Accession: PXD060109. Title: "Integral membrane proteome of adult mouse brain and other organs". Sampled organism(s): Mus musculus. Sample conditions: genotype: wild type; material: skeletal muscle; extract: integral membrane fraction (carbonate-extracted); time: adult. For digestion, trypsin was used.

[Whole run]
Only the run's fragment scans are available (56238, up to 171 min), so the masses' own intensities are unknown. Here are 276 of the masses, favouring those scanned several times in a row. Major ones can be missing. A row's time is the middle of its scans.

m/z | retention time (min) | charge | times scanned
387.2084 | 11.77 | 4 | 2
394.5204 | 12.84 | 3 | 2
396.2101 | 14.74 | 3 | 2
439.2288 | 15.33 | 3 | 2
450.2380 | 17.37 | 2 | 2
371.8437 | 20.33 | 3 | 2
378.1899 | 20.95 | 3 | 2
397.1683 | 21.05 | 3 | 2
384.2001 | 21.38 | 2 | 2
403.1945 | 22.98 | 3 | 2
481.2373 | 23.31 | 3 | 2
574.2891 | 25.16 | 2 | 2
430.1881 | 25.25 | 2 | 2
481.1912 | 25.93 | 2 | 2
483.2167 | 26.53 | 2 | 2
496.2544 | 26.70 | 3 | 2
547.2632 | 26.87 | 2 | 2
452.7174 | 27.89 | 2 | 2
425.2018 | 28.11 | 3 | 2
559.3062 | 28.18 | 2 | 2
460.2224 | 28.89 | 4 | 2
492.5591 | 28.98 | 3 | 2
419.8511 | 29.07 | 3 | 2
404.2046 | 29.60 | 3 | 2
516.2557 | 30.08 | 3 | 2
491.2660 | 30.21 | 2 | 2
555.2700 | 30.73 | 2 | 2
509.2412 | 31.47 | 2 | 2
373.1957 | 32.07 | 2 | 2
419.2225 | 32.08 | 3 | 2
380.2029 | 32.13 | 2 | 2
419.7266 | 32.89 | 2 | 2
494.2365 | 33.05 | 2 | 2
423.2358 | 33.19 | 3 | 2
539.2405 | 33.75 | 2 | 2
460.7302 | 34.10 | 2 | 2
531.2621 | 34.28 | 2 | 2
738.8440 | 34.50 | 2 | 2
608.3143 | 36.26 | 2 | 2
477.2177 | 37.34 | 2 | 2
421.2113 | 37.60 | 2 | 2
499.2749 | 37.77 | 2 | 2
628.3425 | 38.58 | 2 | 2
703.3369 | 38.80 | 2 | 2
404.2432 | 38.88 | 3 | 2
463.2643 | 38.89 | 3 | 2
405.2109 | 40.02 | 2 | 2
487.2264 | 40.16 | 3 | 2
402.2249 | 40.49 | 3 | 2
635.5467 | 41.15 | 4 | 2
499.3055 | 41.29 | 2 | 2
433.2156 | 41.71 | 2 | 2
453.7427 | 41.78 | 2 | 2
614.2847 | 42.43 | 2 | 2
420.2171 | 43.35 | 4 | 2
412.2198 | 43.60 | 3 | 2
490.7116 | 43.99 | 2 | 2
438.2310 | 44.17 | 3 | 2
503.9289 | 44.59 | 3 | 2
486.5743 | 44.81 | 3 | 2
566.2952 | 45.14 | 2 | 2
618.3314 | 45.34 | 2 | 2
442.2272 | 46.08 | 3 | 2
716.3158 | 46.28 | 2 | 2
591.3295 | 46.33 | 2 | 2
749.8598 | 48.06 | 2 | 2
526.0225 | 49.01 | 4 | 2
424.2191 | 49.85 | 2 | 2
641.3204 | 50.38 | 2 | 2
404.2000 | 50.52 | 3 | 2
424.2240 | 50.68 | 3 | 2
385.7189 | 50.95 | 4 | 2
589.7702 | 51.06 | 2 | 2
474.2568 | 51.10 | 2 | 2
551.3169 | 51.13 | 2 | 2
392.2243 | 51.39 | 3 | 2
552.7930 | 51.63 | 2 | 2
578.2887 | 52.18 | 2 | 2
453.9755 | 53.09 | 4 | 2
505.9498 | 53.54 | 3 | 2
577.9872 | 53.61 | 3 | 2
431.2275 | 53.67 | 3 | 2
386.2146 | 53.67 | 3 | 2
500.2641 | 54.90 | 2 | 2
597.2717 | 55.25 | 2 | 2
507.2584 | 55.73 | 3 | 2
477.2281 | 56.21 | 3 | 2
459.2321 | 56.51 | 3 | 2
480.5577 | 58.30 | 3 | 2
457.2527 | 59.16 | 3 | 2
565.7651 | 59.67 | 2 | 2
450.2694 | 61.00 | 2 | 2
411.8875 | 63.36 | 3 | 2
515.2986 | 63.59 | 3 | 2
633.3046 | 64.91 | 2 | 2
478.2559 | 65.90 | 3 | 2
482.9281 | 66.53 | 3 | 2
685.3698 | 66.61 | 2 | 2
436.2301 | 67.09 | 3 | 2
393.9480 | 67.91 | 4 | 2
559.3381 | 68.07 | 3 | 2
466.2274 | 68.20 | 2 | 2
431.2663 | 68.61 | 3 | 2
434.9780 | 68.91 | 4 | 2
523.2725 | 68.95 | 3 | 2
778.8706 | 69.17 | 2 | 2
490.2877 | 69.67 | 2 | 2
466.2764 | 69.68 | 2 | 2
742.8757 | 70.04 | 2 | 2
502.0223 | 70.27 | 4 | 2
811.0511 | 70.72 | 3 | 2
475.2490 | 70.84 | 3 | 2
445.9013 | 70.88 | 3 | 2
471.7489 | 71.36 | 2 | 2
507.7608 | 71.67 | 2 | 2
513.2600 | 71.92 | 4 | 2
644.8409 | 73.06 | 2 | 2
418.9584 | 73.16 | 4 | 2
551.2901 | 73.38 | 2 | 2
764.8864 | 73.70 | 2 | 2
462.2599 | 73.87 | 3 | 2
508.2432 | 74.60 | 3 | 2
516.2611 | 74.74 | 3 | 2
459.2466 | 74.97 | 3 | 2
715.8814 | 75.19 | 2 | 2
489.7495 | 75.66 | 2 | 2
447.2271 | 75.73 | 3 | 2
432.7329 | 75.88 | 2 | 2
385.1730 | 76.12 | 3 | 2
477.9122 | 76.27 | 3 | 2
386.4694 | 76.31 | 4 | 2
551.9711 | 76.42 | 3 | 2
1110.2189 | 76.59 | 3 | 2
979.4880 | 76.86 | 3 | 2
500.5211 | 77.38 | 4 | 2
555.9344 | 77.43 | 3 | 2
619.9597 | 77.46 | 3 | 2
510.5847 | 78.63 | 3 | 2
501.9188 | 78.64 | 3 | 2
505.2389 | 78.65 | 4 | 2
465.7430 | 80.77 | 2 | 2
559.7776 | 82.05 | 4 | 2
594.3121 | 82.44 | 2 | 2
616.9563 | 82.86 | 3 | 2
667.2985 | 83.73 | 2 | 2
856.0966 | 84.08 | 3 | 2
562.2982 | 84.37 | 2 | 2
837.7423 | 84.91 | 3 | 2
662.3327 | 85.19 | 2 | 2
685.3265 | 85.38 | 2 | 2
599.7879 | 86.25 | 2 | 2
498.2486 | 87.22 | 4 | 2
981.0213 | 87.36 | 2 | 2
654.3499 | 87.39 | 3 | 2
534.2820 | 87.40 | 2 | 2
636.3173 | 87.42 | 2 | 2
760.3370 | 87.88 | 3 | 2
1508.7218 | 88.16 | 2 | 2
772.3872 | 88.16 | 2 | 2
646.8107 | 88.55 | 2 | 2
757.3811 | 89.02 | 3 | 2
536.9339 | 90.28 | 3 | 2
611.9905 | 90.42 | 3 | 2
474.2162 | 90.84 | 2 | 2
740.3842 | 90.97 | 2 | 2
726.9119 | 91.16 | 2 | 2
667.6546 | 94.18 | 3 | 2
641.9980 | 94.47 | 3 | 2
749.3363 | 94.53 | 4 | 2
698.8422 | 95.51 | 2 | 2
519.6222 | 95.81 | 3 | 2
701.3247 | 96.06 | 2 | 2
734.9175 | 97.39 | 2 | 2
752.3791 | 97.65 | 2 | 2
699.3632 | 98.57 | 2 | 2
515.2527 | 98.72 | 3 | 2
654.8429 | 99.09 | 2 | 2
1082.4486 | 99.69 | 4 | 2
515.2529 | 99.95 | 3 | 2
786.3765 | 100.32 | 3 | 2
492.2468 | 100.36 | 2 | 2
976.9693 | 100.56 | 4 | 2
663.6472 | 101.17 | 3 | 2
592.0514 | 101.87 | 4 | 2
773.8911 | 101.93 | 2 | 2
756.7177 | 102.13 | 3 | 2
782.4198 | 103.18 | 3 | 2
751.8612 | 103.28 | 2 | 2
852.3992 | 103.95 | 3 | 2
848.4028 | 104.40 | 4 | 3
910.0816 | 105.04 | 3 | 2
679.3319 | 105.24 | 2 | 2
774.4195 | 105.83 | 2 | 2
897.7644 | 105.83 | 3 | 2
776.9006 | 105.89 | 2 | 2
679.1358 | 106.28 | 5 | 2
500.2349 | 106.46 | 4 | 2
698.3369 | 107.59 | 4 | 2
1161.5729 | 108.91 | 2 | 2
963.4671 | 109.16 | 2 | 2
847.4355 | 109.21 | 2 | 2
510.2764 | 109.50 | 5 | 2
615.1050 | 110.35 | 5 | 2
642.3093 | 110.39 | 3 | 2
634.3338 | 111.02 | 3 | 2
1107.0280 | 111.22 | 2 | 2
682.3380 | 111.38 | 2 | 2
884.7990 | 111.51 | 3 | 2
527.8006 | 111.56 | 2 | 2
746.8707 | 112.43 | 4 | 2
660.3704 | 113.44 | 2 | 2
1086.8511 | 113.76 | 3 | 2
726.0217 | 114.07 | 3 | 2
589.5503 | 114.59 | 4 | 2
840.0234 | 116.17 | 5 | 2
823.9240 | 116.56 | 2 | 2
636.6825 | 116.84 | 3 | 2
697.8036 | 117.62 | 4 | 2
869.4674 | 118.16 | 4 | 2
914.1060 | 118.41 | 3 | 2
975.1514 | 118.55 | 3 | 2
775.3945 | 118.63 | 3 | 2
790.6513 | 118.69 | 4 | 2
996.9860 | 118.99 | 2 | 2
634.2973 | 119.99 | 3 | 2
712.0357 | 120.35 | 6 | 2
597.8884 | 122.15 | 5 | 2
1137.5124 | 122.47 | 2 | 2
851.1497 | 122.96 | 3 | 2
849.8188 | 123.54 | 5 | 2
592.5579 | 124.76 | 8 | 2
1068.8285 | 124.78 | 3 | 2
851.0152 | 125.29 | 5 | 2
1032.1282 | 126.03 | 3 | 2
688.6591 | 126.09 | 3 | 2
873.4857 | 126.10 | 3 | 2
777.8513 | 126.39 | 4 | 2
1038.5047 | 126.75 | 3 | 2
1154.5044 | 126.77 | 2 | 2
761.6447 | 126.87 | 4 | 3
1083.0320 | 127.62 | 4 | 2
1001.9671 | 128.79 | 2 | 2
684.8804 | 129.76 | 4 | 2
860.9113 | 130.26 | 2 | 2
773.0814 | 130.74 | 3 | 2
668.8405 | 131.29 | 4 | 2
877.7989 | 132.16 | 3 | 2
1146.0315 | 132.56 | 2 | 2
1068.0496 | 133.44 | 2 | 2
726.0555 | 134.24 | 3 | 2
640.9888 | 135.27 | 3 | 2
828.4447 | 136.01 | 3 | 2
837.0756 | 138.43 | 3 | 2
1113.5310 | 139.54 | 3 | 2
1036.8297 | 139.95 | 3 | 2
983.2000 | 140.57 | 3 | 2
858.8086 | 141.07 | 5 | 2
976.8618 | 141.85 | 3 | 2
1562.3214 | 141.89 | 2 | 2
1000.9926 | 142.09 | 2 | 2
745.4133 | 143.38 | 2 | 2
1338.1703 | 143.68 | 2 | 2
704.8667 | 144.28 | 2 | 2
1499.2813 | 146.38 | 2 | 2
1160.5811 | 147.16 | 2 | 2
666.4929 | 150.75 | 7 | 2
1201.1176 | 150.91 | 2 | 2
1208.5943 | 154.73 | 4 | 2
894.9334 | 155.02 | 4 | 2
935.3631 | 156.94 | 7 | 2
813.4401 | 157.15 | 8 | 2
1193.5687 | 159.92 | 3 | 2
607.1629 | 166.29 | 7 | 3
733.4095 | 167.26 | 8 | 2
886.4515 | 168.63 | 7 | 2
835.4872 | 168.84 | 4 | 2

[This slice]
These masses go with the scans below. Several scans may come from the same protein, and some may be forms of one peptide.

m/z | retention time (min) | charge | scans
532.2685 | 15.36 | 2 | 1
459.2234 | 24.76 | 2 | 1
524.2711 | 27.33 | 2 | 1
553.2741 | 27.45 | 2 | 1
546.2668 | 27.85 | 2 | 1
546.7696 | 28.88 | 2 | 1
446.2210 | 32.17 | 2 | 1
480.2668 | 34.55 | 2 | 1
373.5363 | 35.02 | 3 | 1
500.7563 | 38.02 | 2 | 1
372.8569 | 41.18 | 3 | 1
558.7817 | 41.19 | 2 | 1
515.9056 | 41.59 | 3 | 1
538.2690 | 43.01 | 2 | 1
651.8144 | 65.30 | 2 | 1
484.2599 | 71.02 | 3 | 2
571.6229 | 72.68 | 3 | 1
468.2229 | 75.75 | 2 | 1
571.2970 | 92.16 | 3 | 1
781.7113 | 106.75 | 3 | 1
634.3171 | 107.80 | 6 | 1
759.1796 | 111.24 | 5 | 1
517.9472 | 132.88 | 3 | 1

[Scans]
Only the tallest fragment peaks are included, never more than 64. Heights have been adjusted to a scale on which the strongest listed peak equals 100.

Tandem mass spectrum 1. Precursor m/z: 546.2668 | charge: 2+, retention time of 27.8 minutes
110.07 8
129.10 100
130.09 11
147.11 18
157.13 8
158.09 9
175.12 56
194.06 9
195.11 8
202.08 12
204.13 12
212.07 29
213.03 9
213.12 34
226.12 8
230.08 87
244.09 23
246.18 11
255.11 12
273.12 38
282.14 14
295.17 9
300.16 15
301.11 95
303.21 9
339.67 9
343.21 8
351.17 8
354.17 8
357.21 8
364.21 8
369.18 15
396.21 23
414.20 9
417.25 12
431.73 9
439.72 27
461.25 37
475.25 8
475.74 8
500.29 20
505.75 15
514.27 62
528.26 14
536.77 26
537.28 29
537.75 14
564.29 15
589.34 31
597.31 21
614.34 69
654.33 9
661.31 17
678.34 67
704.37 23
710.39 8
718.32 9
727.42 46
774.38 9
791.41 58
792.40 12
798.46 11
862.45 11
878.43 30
Rank 1: [Formyl]-SNALNM[Oxidation]NKR (confidence 85%)
Source protein: Nebulin (Neb, A0A571BF58)
Annotated peaks: 175.12: y1 +R, 417.25: y3 +NK, 564.29: y4 +M[Oxidation], 678.34: y5 +N, 339.67: y5^2, 791.41: y6 +L, 396.21: y6^2, 862.45: y7 +A, 431.73: y7^2, 230.08: b2 +[Formyl]-SN, 301.11: b3 +A, 414.20: b4 +L, 158.09: y1-17, 500.29: y4-64, 614.34: y5-64, 661.31: y5-17, 727.42: y6-64, 774.38: y6-17, 364.21: y6-64^2, 798.46: y7-64, 212.07: b2-18, 202.08: a2, 273.12: a3, 514.27: precursor-64^2, 537.75: precursor-17^2

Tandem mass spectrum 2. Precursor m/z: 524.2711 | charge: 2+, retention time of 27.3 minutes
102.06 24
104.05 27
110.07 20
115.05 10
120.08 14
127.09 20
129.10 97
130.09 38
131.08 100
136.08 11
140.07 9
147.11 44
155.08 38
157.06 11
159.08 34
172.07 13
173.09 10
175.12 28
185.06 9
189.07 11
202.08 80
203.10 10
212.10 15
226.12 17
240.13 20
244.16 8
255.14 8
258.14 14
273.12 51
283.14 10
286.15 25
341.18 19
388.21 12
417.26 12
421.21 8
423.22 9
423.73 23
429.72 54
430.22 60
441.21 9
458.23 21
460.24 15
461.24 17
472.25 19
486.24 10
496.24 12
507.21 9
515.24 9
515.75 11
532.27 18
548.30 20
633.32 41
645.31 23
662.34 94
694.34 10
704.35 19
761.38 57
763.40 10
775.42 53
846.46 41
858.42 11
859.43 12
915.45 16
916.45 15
Rank 1: SNALNMNKR (confidence 99%)
Source protein: Nebulin (Neb, A0A571BF58)
Annotated peaks: 175.12: y1 +R, 417.26: y3 +NK, 548.30: y4 +M, 662.34: y5 +N, 775.42: y6 +L, 388.21: y6^2, 846.46: y7 +A, 423.73: y7^2, 202.08: b2 +SN, 273.12: b3 +A, 645.31: y5-17, 185.06: b2-17, 104.05: Imm-M
Likely co-fragmented peptide: MGPGATAGGAEK, charge 2, m/z 523.75; its peaks: 147.11: y1, 189.07: b2, 461.24: y5, 532.27: y6, 633.32: y7, 704.35: y8, 761.38: y9, 915.45: y11

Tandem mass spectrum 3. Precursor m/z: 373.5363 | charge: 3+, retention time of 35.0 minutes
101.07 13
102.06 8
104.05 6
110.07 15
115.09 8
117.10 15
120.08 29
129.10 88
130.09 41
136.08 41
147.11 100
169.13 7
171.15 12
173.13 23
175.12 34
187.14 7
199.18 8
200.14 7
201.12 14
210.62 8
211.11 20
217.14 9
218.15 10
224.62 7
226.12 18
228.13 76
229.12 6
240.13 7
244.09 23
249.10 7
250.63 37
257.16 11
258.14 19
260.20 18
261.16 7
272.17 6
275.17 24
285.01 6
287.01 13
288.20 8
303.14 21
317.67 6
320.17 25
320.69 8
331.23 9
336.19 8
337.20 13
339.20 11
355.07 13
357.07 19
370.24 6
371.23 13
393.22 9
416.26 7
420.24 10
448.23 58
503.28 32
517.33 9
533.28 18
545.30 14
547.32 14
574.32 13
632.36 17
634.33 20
Rank 1: YRQPADQLK (confidence 99%)
Source protein: Nebulin (Neb, A0A571BF58)
Annotated peaks: 147.11: y1 +K, 260.20: y2 +L, 503.28: y4 +DQ, 574.32: y5 +A, 336.19: y6^2 +P, 320.17: b2 +YR, 448.23: b3 +Q, 224.62: b3^2, 129.10: y1-18, 130.09: y1-17, 370.24: y3-18, 371.23: y3-17, 303.14: b2-17, 420.24: a3, 101.07: Imm-Q, 136.08: Imm-Y

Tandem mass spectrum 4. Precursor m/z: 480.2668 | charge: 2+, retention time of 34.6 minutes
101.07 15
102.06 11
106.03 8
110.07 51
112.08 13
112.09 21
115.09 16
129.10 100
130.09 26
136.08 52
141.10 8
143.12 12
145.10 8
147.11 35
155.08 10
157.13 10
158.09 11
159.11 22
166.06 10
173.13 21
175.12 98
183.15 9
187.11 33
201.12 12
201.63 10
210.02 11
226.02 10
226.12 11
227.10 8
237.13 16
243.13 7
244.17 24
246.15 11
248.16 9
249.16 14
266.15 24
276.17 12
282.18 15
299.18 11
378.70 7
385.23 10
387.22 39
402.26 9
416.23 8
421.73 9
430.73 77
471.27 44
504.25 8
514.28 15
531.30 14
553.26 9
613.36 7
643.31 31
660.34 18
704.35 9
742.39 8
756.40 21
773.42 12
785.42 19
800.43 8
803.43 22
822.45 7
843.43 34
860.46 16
Rank 1: VSLEEARR (confidence 99%)
Source protein: Nebulin (Neb, A0A571BF58)
Annotated peaks: 175.12: y1 +R, 402.26: y3 +AR, 531.30: y4 +E, 266.15: y4^2, 660.34: y5 +E, 773.42: y6 +L, 387.22: y6^2, 860.46: y7 +S, 430.73: y7^2, 187.11: b2 +VS, 785.42: b7, 158.09: y1-17, 385.23: y3-17, 514.28: y4-17, 643.31: y5-17, 756.40: y6-17, 378.70: y6-17^2, 843.43: y7-17, 421.73: y7-18^2, 282.18: b3-18, 159.11: a2, 471.27: precursor-18^2, 173.13: int(SL-28), 201.12: int(SL), 243.13: int(LE), 102.06: Imm-E, 112.09: Imm-R-17

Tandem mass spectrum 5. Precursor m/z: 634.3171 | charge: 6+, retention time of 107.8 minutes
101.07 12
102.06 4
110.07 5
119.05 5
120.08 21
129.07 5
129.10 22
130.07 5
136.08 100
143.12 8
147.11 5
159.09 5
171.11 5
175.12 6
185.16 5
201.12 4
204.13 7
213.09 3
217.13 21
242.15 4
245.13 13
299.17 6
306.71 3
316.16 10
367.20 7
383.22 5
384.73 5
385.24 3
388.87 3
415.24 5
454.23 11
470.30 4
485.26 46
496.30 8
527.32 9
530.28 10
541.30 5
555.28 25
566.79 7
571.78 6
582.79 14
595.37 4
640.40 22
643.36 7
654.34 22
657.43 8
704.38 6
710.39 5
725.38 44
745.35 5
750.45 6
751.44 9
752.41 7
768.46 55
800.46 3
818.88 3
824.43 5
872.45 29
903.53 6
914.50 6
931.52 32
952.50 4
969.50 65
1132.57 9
Rank 1: KC[Carbamidomethyl]QILVSDIDYKHPLHEWTC[Carbamidomethyl]LPDQNDVIHAR (confidence 90%)
Source protein: Nebulin (Neb, A0A571BF58)
Annotated peaks: 175.12: y1 +R, 383.22: y3 +HA, 496.30: y4 +I, 595.37: y5 +V, 710.39: y6 +D, 824.43: y7 +N, 952.50: y8 +Q, 582.79: y10^2 +PD, 388.87: y10^3, 530.28: b4, 643.36: b5 +L, 415.24: b7^2 +VS, 101.07: Imm-Q, 102.06: Imm-E, 110.07: Imm-H, 136.08: Imm-Y, 159.09: Imm-W
Likely co-fragmented peptide: KVLEGLQYPFAVTSYGK, charge 3, m/z 634.01; its peaks: 147.11: y1, 204.13: y2, 367.20: y3, 454.23: y4, 470.30: b4, 527.32: b5, 555.28: y5, 640.40: b6, 654.34: y6, 725.38: y7, 768.46: b7, 872.45: y8, 931.52: b8, 969.50: y9, 1132.57: y10

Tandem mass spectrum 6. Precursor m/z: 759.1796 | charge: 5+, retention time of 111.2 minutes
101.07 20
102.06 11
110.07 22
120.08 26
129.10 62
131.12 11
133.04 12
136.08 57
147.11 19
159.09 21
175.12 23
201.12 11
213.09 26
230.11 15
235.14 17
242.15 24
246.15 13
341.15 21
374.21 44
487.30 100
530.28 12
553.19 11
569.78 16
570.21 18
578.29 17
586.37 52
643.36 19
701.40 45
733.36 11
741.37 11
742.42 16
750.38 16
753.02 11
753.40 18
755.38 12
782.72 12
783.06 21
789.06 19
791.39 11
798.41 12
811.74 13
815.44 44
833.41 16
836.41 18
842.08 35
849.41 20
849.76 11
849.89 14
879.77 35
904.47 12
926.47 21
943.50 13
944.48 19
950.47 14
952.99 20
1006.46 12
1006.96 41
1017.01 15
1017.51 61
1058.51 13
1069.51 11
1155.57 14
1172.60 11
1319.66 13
Rank 1: KC[Carbamidomethyl]QILVSDIDYKHPLHEWTC[Carbamidomethyl]LPDQNDVIQAR (confidence 99%)
Source protein: Nebulin (Neb, A0A571BF58)
Annotated peaks: 175.12: y1 +R, 246.15: y2 +A, 374.21: y3 +Q, 487.30: y4 +I, 586.37: y5 +V, 701.40: y6 +D, 815.44: y7 +N, 943.50: y8 +Q, 1058.51: y9 +D, 1155.57: y10 +P, 578.29: y10^2, 530.28: b4, 643.36: b5 +L, 742.42: b6 +V, 944.48: b8 +SD, 1172.60: b10 +ID, 842.08: b20^3, 879.77: b21^3 +L, 950.47: b23^3 +PD, 1069.51: b26^3 +QND, 798.41: y7-17, 569.78: y10-17^2, 849.41: y14-18^2, 849.89: y14-17^2, 926.47: b8-18, 213.09: int(PD), 242.15: int(QI), 341.15: int(PDQ), 101.07: Imm-Q, 102.06: Imm-E, 110.07: Imm-H, 133.04: Imm-C(cam), 136.08: Imm-Y, 159.09: Imm-W

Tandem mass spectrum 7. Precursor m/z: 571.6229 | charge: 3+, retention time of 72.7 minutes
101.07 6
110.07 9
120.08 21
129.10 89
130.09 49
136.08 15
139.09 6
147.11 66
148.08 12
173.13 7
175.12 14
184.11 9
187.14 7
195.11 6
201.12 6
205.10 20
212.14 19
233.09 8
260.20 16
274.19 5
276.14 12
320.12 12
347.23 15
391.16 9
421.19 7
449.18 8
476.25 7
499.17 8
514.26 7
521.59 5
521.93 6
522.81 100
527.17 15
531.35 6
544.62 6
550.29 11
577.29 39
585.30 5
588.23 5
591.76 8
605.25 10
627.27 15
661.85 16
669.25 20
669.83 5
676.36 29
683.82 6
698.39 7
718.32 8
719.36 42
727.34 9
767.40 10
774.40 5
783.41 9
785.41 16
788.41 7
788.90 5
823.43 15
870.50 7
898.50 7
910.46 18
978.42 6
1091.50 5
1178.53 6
Rank 1: M[Oxidation]KDYDLREDAISIK (confidence 99%)
Source protein: Nebulin (Neb, A0A571BF58)
Annotated peaks: 147.11: y1 +K, 260.20: y2 +I, 347.23: y3 +S, 531.35: y5 +AI, 522.81: y9^2, 661.85: y11^2 +YD, 719.36: y12^2 +D, 783.41: y13^2 +K, 276.14: b2 +M[Oxidation]K, 391.16: b3 +D, 669.25: b5 +YD, 591.76: b9^2, 627.27: b10^2 +A, 683.82: b11^2 +I, 727.34: b12^2 +S, 129.10: y1-18, 130.09: y1-17, 774.40: y13-18^2, 212.14: b2-64, 550.29: precursor-64^3, 173.13: int(IS-28), 201.12: int(IS), 136.08: Imm-Y

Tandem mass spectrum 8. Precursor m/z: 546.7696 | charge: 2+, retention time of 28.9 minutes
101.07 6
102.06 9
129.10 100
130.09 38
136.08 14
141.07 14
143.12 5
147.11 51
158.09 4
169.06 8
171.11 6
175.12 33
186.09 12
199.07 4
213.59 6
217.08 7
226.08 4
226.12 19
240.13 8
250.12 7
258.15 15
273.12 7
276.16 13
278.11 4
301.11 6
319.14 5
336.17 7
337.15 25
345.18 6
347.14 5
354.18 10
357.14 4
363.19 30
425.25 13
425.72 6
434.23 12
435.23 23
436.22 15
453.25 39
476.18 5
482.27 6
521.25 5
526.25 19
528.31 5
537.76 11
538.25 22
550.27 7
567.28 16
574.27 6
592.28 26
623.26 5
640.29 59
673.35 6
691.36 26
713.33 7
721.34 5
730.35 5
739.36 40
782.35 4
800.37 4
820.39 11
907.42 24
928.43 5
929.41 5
Rank 1: [Gln->pyro-Glu]-QNKVNYSEK (confidence 99%)
Source protein: Nebulin (Neb, A0A571BF58)
Annotated peaks: 147.11: y1 +K, 276.16: y2 +E, 363.19: y3 +S, 526.25: y4 +Y, 640.29: y5 +N, 739.36: y6 +V, 434.23: y7^2 +K, 226.08: b2 +[Gln->pyro-Glu]-QN, 354.18: b3 +K, 453.25: b4 +V, 567.28: b5 +N, 730.35: b6 +Y, 129.10: y1-18, 130.09: y1-17, 258.15: y2-18, 345.18: y3-18, 623.26: y5-17, 425.72: y7-17^2, 336.17: b3-18, 337.15: b3-17, 435.23: b4-18, 436.22: b4-17, 550.27: b5-17, 713.33: b6-17, 425.25: a4, 537.76: precursor-18^2, 538.25: precursor-17^2, 199.07: int(SE-18), 217.08: int(SE), 250.12: int(NY-28), 278.11: int(NY), 101.07: Imm-Q, 102.06: Imm-E, 136.08: Imm-Y

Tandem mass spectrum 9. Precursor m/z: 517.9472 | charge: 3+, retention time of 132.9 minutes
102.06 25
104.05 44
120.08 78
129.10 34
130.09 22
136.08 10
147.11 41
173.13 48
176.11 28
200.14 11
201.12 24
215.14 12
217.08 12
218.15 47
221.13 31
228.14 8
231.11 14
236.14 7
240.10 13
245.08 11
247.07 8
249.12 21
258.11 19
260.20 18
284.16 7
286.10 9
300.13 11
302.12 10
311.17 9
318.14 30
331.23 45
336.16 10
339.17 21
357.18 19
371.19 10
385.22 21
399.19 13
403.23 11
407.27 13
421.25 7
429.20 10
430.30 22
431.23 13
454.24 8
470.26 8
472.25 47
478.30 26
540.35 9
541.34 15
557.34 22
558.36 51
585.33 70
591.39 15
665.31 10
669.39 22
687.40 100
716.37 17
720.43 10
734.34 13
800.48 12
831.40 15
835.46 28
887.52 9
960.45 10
Rank 1: FTSITDSLEQVLAK (confidence 99%)
Source protein: Nebulin (Neb, A0A571BF58)
Annotated peaks: 147.11: y1 +K, 218.15: y2 +A, 331.23: y3 +L, 430.30: y4 +V, 558.36: y5 +Q, 687.40: y6 +E, 800.48: y7 +L, 887.52: y8 +S, 249.12: b2 +FT, 336.16: b3 +S, 665.31: b6 +ITD, 129.10: y1-18, 130.09: y1-17, 200.14: y2-18, 201.12: y2-17, 669.39: y6-18, 231.11: b2-18, 318.14: b3-18, 431.23: b4-18, 734.34: b7-18, 221.13: a2, 215.14: int(IT), 217.08: int(TD), 228.14: int(QV), 240.10: int(EQ-18), 258.11: int(EQ), 339.17: int(EQV-18), 357.18: int(EQV), 371.19: int(LEQ), 470.26: int(LEQV), 102.06: Imm-E, 120.08: Imm-F

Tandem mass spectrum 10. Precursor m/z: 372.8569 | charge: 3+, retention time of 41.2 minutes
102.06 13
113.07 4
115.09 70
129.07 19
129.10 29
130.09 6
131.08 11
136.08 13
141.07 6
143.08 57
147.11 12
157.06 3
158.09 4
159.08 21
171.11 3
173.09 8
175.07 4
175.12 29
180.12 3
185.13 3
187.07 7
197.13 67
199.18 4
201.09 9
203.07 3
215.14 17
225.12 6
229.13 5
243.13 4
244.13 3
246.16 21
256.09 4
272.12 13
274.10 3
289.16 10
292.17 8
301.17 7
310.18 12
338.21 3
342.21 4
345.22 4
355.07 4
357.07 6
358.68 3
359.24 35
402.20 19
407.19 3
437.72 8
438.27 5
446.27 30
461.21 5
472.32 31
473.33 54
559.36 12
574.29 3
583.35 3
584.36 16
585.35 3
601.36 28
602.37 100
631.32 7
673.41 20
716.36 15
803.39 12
Rank 1: EIASDYKYK (confidence 99%)
Source protein: Nebulin (Neb, A0A571BF58)
Annotated peaks: 147.11: y1 +K, 310.18: y2 +Y, 438.27: y3 +K, 301.17: y4^2 +Y, 716.36: y5 +D, 358.68: y5^2, 803.39: y6 +S, 402.20: y6^2, 437.72: y7^2 +A, 243.13: b2 +EI, 129.10: y1-18, 130.09: y1-17, 292.17: y2-18, 225.12: b2-18, 102.06: a1, 215.14: a2, 136.08: Imm-Y

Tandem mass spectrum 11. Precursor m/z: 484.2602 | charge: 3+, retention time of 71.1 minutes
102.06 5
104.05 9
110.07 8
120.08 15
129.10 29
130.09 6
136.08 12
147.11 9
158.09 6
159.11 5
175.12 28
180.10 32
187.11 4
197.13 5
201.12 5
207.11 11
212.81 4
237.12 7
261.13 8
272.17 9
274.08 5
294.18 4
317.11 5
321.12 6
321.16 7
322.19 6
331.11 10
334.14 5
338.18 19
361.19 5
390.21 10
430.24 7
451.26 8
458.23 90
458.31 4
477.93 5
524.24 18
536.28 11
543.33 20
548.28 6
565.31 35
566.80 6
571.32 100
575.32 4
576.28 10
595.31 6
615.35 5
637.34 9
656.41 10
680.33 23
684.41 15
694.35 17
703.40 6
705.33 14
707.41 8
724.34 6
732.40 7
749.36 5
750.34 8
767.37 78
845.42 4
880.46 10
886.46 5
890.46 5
Rank 1: RATEILSDNIYR (confidence 99%)
Source protein: Nebulin (Neb, A0A571BF58)
Annotated peaks: 175.12: y1 +R, 338.18: y2 +Y, 451.26: y3 +I, 565.31: y4 +N, 680.33: y5 +D, 767.37: y6 +S, 880.46: y7 +L, 458.23: b4, 571.32: b5 +I, 684.41: b6 +L, 886.46: b8 +SD, 158.09: y1-17, 321.16: y2-17, 548.28: y4-17, 749.36: y6-18, 750.34: y6-17, 430.24: a4, 543.33: a5, 201.12: int(LS), 317.11: int(SDN), 102.06: Imm-E, 136.08: Imm-Y

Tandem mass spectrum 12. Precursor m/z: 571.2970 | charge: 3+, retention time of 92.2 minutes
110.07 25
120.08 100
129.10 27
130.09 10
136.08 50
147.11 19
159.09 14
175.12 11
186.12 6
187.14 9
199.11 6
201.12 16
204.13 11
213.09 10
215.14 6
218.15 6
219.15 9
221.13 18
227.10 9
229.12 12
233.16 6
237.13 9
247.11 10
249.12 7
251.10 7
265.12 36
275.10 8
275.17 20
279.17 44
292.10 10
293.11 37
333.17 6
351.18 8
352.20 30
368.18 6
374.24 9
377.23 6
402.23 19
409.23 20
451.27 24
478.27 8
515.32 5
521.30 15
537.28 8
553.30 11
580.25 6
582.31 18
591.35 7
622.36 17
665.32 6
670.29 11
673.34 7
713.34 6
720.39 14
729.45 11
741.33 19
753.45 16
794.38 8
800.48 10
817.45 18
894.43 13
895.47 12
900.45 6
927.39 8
Rank 1: TIHVMPDTPEIM[Oxidation]LAK (confidence 99%)
Source protein: Nebulin (Neb, A0A571BF58)
Annotated peaks: 147.11: y1 +K, 218.15: y2 +A, 478.27: y4 +M[Oxidation]L, 591.35: y5 +I, 720.39: y6 +E, 817.45: y7 +P, 409.23: y7^2, 215.14: b2 +TI, 352.20: b3 +H, 451.27: b4 +V, 582.31: b5 +M, 794.38: b7 +PD, 129.10: y1-18, 130.09: y1-17, 201.12: y2-17, 753.45: y7-64, 377.23: y7-64^2, 187.14: a2, 368.18: int(HVM), 110.07: Imm-H
Likely co-fragmented peptide: EVIATLLPSAK, charge 2, m/z 571.35; its peaks: 229.12: b2, 402.23: y4, 515.32: y5, 729.45: y7, 800.48: y8

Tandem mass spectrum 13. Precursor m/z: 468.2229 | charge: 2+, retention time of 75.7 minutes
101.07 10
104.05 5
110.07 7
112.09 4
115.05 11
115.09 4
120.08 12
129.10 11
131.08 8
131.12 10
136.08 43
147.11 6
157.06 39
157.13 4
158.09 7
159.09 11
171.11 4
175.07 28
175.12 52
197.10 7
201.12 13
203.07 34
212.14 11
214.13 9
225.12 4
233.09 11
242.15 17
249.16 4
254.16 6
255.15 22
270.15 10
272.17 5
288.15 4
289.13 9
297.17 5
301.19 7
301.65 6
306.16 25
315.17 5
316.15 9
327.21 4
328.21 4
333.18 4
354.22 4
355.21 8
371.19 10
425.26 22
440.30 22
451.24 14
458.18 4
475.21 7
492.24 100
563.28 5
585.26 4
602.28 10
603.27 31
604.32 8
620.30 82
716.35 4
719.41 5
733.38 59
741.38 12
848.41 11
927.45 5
Rank 1: SDLQWMR (confidence 99%)
Source protein: Nebulin (Neb, A0A571BF58)
Annotated peaks: 175.12: y1 +R, 306.16: y2 +M, 492.24: y3 +W, 620.30: y4 +Q, 733.38: y5 +L, 848.41: y6 +D, 203.07: b2 +SD, 316.15: b3 +L, 158.09: y1-17, 289.13: y2-17, 475.21: y3-17, 602.28: y4-18, 603.27: y4-17, 716.35: y5-17, 175.07: a2, 288.15: a3, 242.15: int(LQ), 101.07: Imm-Q, 104.05: Imm-M, 112.09: Imm-R-17, 159.09: Imm-W

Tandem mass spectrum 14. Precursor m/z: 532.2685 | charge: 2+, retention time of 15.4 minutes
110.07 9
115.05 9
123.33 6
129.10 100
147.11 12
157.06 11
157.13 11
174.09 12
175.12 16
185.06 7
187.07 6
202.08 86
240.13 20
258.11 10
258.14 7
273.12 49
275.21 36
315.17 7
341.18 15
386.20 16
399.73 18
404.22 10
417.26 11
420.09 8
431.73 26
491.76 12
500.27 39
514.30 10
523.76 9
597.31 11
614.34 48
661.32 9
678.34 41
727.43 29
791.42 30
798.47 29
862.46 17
Compared with scan 2, this peptide measures about 15.99 Da heavier. Shared peaks include that scan's b2, b3, y1 and y3. Moved by the same mass, divided by the ion's charge: scan 2's y5 to 678.34, y6 to 791.42, y7 to 862.46, y7^2 to 431.73.
Rank 1: SNALNM[Oxidation]NKR (confidence 99%)
Source protein: Nebulin (Neb, A0A571BF58)
Annotated peaks: 175.12: y1 +R, 417.26: y3 +NK, 678.34: y5 +NM[Oxidation], 791.42: y6 +L, 862.46: y7 +A, 431.73: y7^2, 202.08: b2 +SN, 273.12: b3 +A, 386.20: b4 +L, 614.34: y5-64, 399.73: y7-64^2, 185.06: b2-17, 174.09: a2, 500.27: precursor-64^2, 523.76: precursor-17^2

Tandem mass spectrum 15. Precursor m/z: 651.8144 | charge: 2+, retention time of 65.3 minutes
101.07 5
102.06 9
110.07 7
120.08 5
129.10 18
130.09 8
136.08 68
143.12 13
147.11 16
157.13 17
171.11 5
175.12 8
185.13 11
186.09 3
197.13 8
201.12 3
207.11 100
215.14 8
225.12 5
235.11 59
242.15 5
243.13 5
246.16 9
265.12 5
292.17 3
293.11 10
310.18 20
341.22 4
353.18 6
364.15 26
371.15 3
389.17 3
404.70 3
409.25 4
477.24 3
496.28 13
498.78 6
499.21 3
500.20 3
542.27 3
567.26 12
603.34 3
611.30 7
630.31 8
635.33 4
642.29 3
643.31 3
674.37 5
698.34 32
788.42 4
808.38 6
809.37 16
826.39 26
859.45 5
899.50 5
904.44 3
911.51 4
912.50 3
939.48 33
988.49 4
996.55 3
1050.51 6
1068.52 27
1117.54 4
Rank 1: AYELQSDSVYK (confidence 99%)
Source protein: Nebulin (Neb, A0A571BF58)
Annotated peaks: 147.11: y1 +K, 310.18: y2 +Y, 496.28: y4 +SV, 611.30: y5 +D, 698.34: y6 +S, 826.39: y7 +Q, 939.48: y8 +L, 1068.52: y9 +E, 235.11: b2 +AY, 364.15: b3 +E, 477.24: b4 +L, 129.10: y1-18, 130.09: y1-17, 292.17: y2-18, 808.38: y7-18, 809.37: y7-17, 404.70: y7-18^2, 1050.51: y9-18, 207.11: a2, 215.14: int(EL-28), 225.12: int(EL-18), 242.15: int(LQ), 243.13: int(EL), 265.12: int(YE-28), 293.11: int(YE), 389.17: int(SDSV), 101.07: Imm-Q, 102.06: Imm-E, 136.08: Imm-Y

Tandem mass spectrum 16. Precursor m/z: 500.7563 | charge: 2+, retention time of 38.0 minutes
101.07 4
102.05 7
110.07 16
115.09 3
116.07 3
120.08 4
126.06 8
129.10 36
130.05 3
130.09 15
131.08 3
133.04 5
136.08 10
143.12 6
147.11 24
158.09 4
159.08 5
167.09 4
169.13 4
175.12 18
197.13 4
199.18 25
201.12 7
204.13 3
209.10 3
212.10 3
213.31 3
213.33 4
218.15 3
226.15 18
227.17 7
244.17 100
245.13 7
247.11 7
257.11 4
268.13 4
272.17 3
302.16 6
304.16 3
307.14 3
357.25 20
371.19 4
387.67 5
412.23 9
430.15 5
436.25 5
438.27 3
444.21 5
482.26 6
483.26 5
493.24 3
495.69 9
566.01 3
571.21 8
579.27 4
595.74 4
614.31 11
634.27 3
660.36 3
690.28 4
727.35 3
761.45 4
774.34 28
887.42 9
Rank 1: ILC[Carbamidomethyl]AMHAGK (confidence 99%)
Source protein: Nebulin (Neb, A0A571BF58)
Annotated peaks: 147.11: y1 +K, 204.13: y2 +G, 412.23: y4 +HA, 614.31: y6 +AM, 774.34: y7 +C[Carbamidomethyl], 387.67: y7^2, 887.42: y8 +L, 444.21: y8^2, 227.17: b2 +IL, 129.10: y1-18, 130.09: y1-17, 199.18: a2, 110.07: Imm-H, 133.04: Imm-C(cam)

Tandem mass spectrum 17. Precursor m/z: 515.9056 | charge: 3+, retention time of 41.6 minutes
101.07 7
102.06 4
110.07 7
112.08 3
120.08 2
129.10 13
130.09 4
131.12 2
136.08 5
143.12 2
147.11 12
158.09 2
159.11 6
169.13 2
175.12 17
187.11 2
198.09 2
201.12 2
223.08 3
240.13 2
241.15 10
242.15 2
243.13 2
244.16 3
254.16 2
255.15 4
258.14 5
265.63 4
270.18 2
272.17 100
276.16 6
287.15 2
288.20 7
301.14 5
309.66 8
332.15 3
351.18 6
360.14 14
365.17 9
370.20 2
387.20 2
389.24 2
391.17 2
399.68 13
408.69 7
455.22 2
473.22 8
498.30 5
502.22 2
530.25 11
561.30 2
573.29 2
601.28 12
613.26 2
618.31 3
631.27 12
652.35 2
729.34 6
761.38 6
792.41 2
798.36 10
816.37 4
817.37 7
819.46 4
Rank 1: [Formyl]-GHHIGAQSVEDDPR (confidence 90%)
Source protein: Nebulin (Neb, A0A571BF58)
Annotated peaks: 175.12: y1 +R, 272.17: y2 +P, 387.20: y3 +D, 502.22: y4 +D, 631.27: y5 +E, 817.37: y7 +SV, 223.08: b2 +[Formyl]-GH, 360.14: b3 +H, 473.22: b4 +I, 530.25: b5 +G, 265.63: b5^2, 601.28: b6 +A, 301.14: b6^2, 729.34: b7 +Q, 365.17: b7^2, 816.37: b8 +S, 408.69: b8^2, 158.09: y1-17, 254.16: y2-18, 255.15: y2-17, 613.26: y5-18, 455.22: b4-18, 798.36: b8-18, 399.68: b8-18^2, 332.15: a3, 573.29: a6, 159.11: int(SV-28), 187.11: int(SV), 242.15: int(IGA), 101.07: Imm-Q, 102.06: Imm-E, 110.07: Imm-H

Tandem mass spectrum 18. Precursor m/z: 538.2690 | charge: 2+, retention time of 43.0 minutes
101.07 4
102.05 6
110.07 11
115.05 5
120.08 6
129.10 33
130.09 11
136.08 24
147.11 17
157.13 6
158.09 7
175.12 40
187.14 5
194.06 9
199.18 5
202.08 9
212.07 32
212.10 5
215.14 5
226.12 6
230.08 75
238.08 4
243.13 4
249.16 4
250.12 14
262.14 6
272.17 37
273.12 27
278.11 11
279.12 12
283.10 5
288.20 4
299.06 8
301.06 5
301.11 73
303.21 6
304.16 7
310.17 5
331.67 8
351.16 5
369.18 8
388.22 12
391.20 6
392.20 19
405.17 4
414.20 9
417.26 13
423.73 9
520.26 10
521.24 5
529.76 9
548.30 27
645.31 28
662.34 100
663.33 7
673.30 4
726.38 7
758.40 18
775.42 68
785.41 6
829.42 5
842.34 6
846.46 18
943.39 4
Relative to scan 1, the neutral mass is about 16.00 Da lighter. Recurring here: that scan's b2, b3, b4, y1 and y3. Shifted by that mass, divided by the ion's charge: that scan's y4 to 548.30, y5 to 662.34, y5^2 to 331.67, y6 to 775.42, y6^2 to 388.22.
Rank 1: [Formyl]-SNALNMNKR (confidence 85%)
Source protein: Nebulin (Neb, A0A571BF58)
Annotated peaks: 175.12: y1 +R, 303.21: y2 +K, 417.26: y3 +N, 548.30: y4 +M, 662.34: y5 +N, 331.67: y5^2, 775.42: y6 +L, 388.22: y6^2, 846.46: y7 +A, 423.73: y7^2, 230.08: b2 +[Formyl]-SN, 301.11: b3 +A, 414.20: b4 +L, 158.09: y1-17, 645.31: y5-17, 758.40: y6-17, 212.07: b2-18, 283.10: b3-18, 202.08: a2, 273.12: a3, 529.76: precursor-17^2

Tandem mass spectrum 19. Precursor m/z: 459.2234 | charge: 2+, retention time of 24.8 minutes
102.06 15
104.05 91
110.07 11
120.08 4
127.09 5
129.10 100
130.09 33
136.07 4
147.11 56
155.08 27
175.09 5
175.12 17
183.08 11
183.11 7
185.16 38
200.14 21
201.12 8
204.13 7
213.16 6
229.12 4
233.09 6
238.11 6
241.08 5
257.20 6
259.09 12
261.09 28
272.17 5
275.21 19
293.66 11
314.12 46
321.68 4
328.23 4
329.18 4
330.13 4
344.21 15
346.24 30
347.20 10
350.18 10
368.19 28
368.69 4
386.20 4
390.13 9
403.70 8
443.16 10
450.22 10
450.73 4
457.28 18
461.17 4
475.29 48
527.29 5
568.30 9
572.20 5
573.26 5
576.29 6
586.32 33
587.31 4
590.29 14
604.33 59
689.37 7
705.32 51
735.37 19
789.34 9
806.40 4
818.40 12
Rank 1: [Gln->pyro-Glu]-QAMEEAKK (confidence 99%)
Source protein: Nebulin (Neb, A0A571BF58)
Annotated peaks: 147.11: y1 +K, 275.21: y2 +K, 346.24: y3 +A, 475.29: y4 +E, 604.33: y5 +E, 735.37: y6 +M, 368.19: y6^2, 806.40: y7 +A, 403.70: y7^2, 183.08: b2 +[Gln->pyro-Glu]-QA, 314.12: b3 +M, 443.16: b4 +E, 572.20: b5 +E, 129.10: y1-18, 130.09: y1-17, 257.20: y2-18, 328.23: y3-18, 457.28: y4-18, 586.32: y5-18, 587.31: y5-17, 293.66: y5-18^2, 155.08: a2, 450.22: precursor-18^2, 200.14: int(AK), 233.09: int(ME-28), 241.08: int(EE-18), 259.09: int(EE), 261.09: int(ME), 329.18: int(EAK), 330.13: int(EEA), 390.13: int(MEE), 102.06: Imm-E, 104.05: Imm-M

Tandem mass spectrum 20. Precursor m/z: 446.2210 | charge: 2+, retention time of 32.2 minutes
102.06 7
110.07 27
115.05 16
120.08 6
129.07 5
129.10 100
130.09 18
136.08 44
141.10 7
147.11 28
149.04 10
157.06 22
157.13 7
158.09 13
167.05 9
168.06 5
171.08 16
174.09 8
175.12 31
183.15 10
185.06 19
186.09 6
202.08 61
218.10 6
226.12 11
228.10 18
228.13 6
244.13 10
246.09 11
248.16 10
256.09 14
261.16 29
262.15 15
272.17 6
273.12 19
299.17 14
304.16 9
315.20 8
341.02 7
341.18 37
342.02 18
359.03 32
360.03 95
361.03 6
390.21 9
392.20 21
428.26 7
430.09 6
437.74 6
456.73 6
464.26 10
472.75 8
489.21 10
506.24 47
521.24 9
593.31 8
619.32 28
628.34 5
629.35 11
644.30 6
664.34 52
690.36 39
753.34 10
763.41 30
Compared with scan 2, the neutral mass is about 156.10 Da lighter. Shared peaks include that scan's b2 and b3. Shifted by that mass: that scan's y3 to 261.16 (y2 here), y4 to 392.20 (y3 here), y5 to 506.24 (y4 here), y6 to 619.32 (y5 here), y7 to 690.36 (y6 here).
Rank 1: SNALNMNK (confidence 99%)
Source protein: Nebulin (Neb, A0A571BF58)
Annotated peaks: 147.11: y1 +K, 261.16: y2 +N, 392.20: y3 +M, 506.24: y4 +N, 619.32: y5 +L, 690.36: y6 +A, 202.08: b2 +SN, 273.12: b3 +A, 129.10: y1-18, 130.09: y1-17, 244.13: y2-17, 489.21: y4-17, 185.06: b2-17, 256.09: b3-17, 174.09: a2, 299.17: int(NAL)

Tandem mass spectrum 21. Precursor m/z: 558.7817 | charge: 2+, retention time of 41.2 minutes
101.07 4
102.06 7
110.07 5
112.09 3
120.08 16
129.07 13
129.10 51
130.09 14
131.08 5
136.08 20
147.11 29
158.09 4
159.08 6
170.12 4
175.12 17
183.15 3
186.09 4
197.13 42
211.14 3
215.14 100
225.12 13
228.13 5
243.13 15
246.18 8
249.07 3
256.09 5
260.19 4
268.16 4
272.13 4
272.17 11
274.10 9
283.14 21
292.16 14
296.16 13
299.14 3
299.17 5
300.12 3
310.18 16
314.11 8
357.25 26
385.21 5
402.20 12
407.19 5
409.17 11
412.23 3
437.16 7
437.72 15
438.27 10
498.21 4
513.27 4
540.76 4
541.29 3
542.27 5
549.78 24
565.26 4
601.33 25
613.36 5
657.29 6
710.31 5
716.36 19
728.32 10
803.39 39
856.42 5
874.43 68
The same neutral mass as scan 10, in a different charge state and at about the same time. The peaks in common include that scan's b2, y1, y2, y3, y5, y6, y6^2 and y7^2.
Rank 1: EIASDYKYK (confidence 99%)
Source protein: Nebulin (Neb, A0A571BF58)
Annotated peaks: 147.11: y1 +K, 310.18: y2 +Y, 438.27: y3 +K, 601.33: y4 +Y, 716.36: y5 +D, 803.39: y6 +S, 402.20: y6^2, 874.43: y7 +A, 437.72: y7^2, 243.13: b2 +EI, 129.10: y1-18, 130.09: y1-17, 292.16: y2-18, 856.42: y7-18, 225.12: b2-18, 296.16: b3-18, 102.06: a1, 215.14: a2, 549.78: precursor-18^2, 131.08: int(AS-28), 159.08: int(AS), 256.09: int(ASD-18), 274.10: int(ASD), 437.16: int(ASDY), 136.08: Imm-Y

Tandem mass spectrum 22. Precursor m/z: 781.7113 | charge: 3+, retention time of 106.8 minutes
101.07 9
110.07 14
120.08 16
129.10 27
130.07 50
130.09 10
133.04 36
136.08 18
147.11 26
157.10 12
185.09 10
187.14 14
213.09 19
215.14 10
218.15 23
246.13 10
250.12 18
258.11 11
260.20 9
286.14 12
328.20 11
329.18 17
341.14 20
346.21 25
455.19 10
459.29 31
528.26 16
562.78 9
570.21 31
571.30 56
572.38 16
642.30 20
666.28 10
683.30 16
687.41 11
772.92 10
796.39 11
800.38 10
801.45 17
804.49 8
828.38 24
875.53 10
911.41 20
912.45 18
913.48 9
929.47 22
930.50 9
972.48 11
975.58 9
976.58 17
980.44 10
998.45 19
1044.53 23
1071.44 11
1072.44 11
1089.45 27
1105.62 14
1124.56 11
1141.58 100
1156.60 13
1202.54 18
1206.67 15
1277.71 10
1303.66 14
Rank 1: NYLHNWTC[Carbamidomethyl]LPDQNDIIQAK (confidence 99%)
Source protein: Nebulin (Neb, A0A571BF58)
Annotated peaks: 147.11: y1 +K, 218.15: y2 +A, 346.21: y3 +Q, 459.29: y4 +I, 572.38: y5 +I, 687.41: y6 +D, 801.45: y7 +N, 1044.53: y9 +DQ, 1141.58: y10 +P, 571.30: y10^2, 528.26: b4, 642.30: b5 +N, 828.38: b6 +W, 1089.45: b8 +TC[Carbamidomethyl], 1202.54: b9 +L, 129.10: y1-18, 130.09: y1-17, 328.20: y3-18, 329.18: y3-17, 1124.56: y10-17, 562.78: y10-17^2, 911.41: b7-18, 1071.44: b8-18, 1072.44: b8-17, 250.12: a2, 185.09: int(PD-28), 213.09: int(PD), 341.14: int(PDQ), 455.19: int(PDQN), 570.21: int(PDQND), 683.30: int(PDQNDI), 101.07: Imm-Q, 110.07: Imm-H, 133.04: Imm-C(cam), 136.08: Imm-Y

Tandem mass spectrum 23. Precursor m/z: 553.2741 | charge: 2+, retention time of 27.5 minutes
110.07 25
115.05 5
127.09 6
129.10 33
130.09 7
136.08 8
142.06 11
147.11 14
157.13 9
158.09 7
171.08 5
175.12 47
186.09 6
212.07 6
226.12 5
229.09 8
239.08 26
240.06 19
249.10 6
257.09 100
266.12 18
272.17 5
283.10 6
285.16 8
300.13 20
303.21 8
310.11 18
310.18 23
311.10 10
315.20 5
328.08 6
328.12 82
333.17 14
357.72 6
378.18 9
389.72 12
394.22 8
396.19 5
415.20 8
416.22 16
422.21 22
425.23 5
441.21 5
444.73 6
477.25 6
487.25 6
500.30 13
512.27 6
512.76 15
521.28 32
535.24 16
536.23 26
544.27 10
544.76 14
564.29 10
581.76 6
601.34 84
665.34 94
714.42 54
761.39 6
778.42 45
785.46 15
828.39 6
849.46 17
Rank 1: [Formyl]-NNAITM[Oxidation]NKR (confidence 70%)
Source protein: Nebulin (Neb, A0A571BF58), if the peptide is right
Annotated peaks: 175.12: y1 +R, 303.21: y2 +K, 564.29: y4 +M[Oxidation]N, 665.34: y5 +T, 333.17: y5^2, 778.42: y6 +I, 389.72: y6^2, 849.46: y7 +A, 425.23: y7^2, 257.09: b2 +[Formyl]-NN, 328.12: b3 +A, 441.21: b4 +I, 158.09: y1-17, 500.30: y4-64, 601.34: y5-64, 714.42: y6-64, 761.39: y6-17, 357.72: y6-64^2, 785.46: y7-64, 416.22: y7-18^2, 239.08: b2-18, 240.06: b2-17, 310.11: b3-18, 311.10: b3-17, 115.05: a1, 229.09: a2, 300.13: a3, 521.28: precursor-64^2, 544.27: precursor-18^2, 544.76: precursor-17^2, 186.09: int(NA)

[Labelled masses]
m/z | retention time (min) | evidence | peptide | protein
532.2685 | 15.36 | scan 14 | SNALNM[Oxidation]NKR | Neb
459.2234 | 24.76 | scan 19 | [Gln->pyro-Glu]-QAMEEAKK | Neb
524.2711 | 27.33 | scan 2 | SNALNMNKR | Neb
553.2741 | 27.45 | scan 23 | [Formyl]-NNAITM[Oxidation]NKR (uncertain) | Neb, if the peptide is right
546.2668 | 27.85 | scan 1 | [Formyl]-SNALNM[Oxidation]NKR | Neb
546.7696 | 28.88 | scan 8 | [Gln->pyro-Glu]-QNKVNYSEK | Neb
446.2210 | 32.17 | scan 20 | SNALNMNK | Neb
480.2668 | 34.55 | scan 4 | VSLEEARR | Neb
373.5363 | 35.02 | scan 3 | YRQPADQLK | Neb
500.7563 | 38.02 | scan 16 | ILC[Carbamidomethyl]AMHAGK | Neb
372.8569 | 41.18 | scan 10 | EIASDYKYK | Neb
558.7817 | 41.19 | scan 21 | EIASDYKYK | Neb
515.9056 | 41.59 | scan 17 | [Formyl]-GHHIGAQSVEDDPR | Neb
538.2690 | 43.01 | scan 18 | [Formyl]-SNALNMNKR | Neb
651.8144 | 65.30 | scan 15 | AYELQSDSVYK | Neb
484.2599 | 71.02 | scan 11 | RATEILSDNIYR | Neb
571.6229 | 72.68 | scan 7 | M[Oxidation]KDYDLREDAISIK | Neb
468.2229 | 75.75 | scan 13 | SDLQWMR | Neb
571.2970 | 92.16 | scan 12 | TIHVMPDTPEIM[Oxidation]LAK | Neb
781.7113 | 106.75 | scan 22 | NYLHNWTC[Carbamidomethyl]LPDQNDIIQAK | Neb
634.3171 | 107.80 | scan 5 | KC[Carbamidomethyl]QILVSDIDYKHPLHEWTC[Carbamidomethyl]LPDQNDVIHAR | Neb
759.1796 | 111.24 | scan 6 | KC[Carbamidomethyl]QILVSDIDYKHPLHEWTC[Carbamidomethyl]LPDQNDVIQAR | Neb
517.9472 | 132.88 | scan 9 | FTSITDSLEQVLAK | Neb

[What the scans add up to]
- Scans 1, 2, 3, 4, 5, 6, 7, 8, 9, 10, 11, 12, 13, 14, 15, 16, 17, 18, 19, 20, 21 and 22: 18 peptides of Nebulin (Neb, A0A571BF58). These scans cover residues 2743-2751, 2895-2901, 3095-3125, 3194-3202, 3484-3491, 3647-3658, 3666-3679, 3700-3714, 3727-3734, 3754-3762, 3824-3854, 3900-3908, 3977-3990, 4013-4035, 4079-4097 and 4099-4109 of its 7523 residues. Scan 23 may belong here too.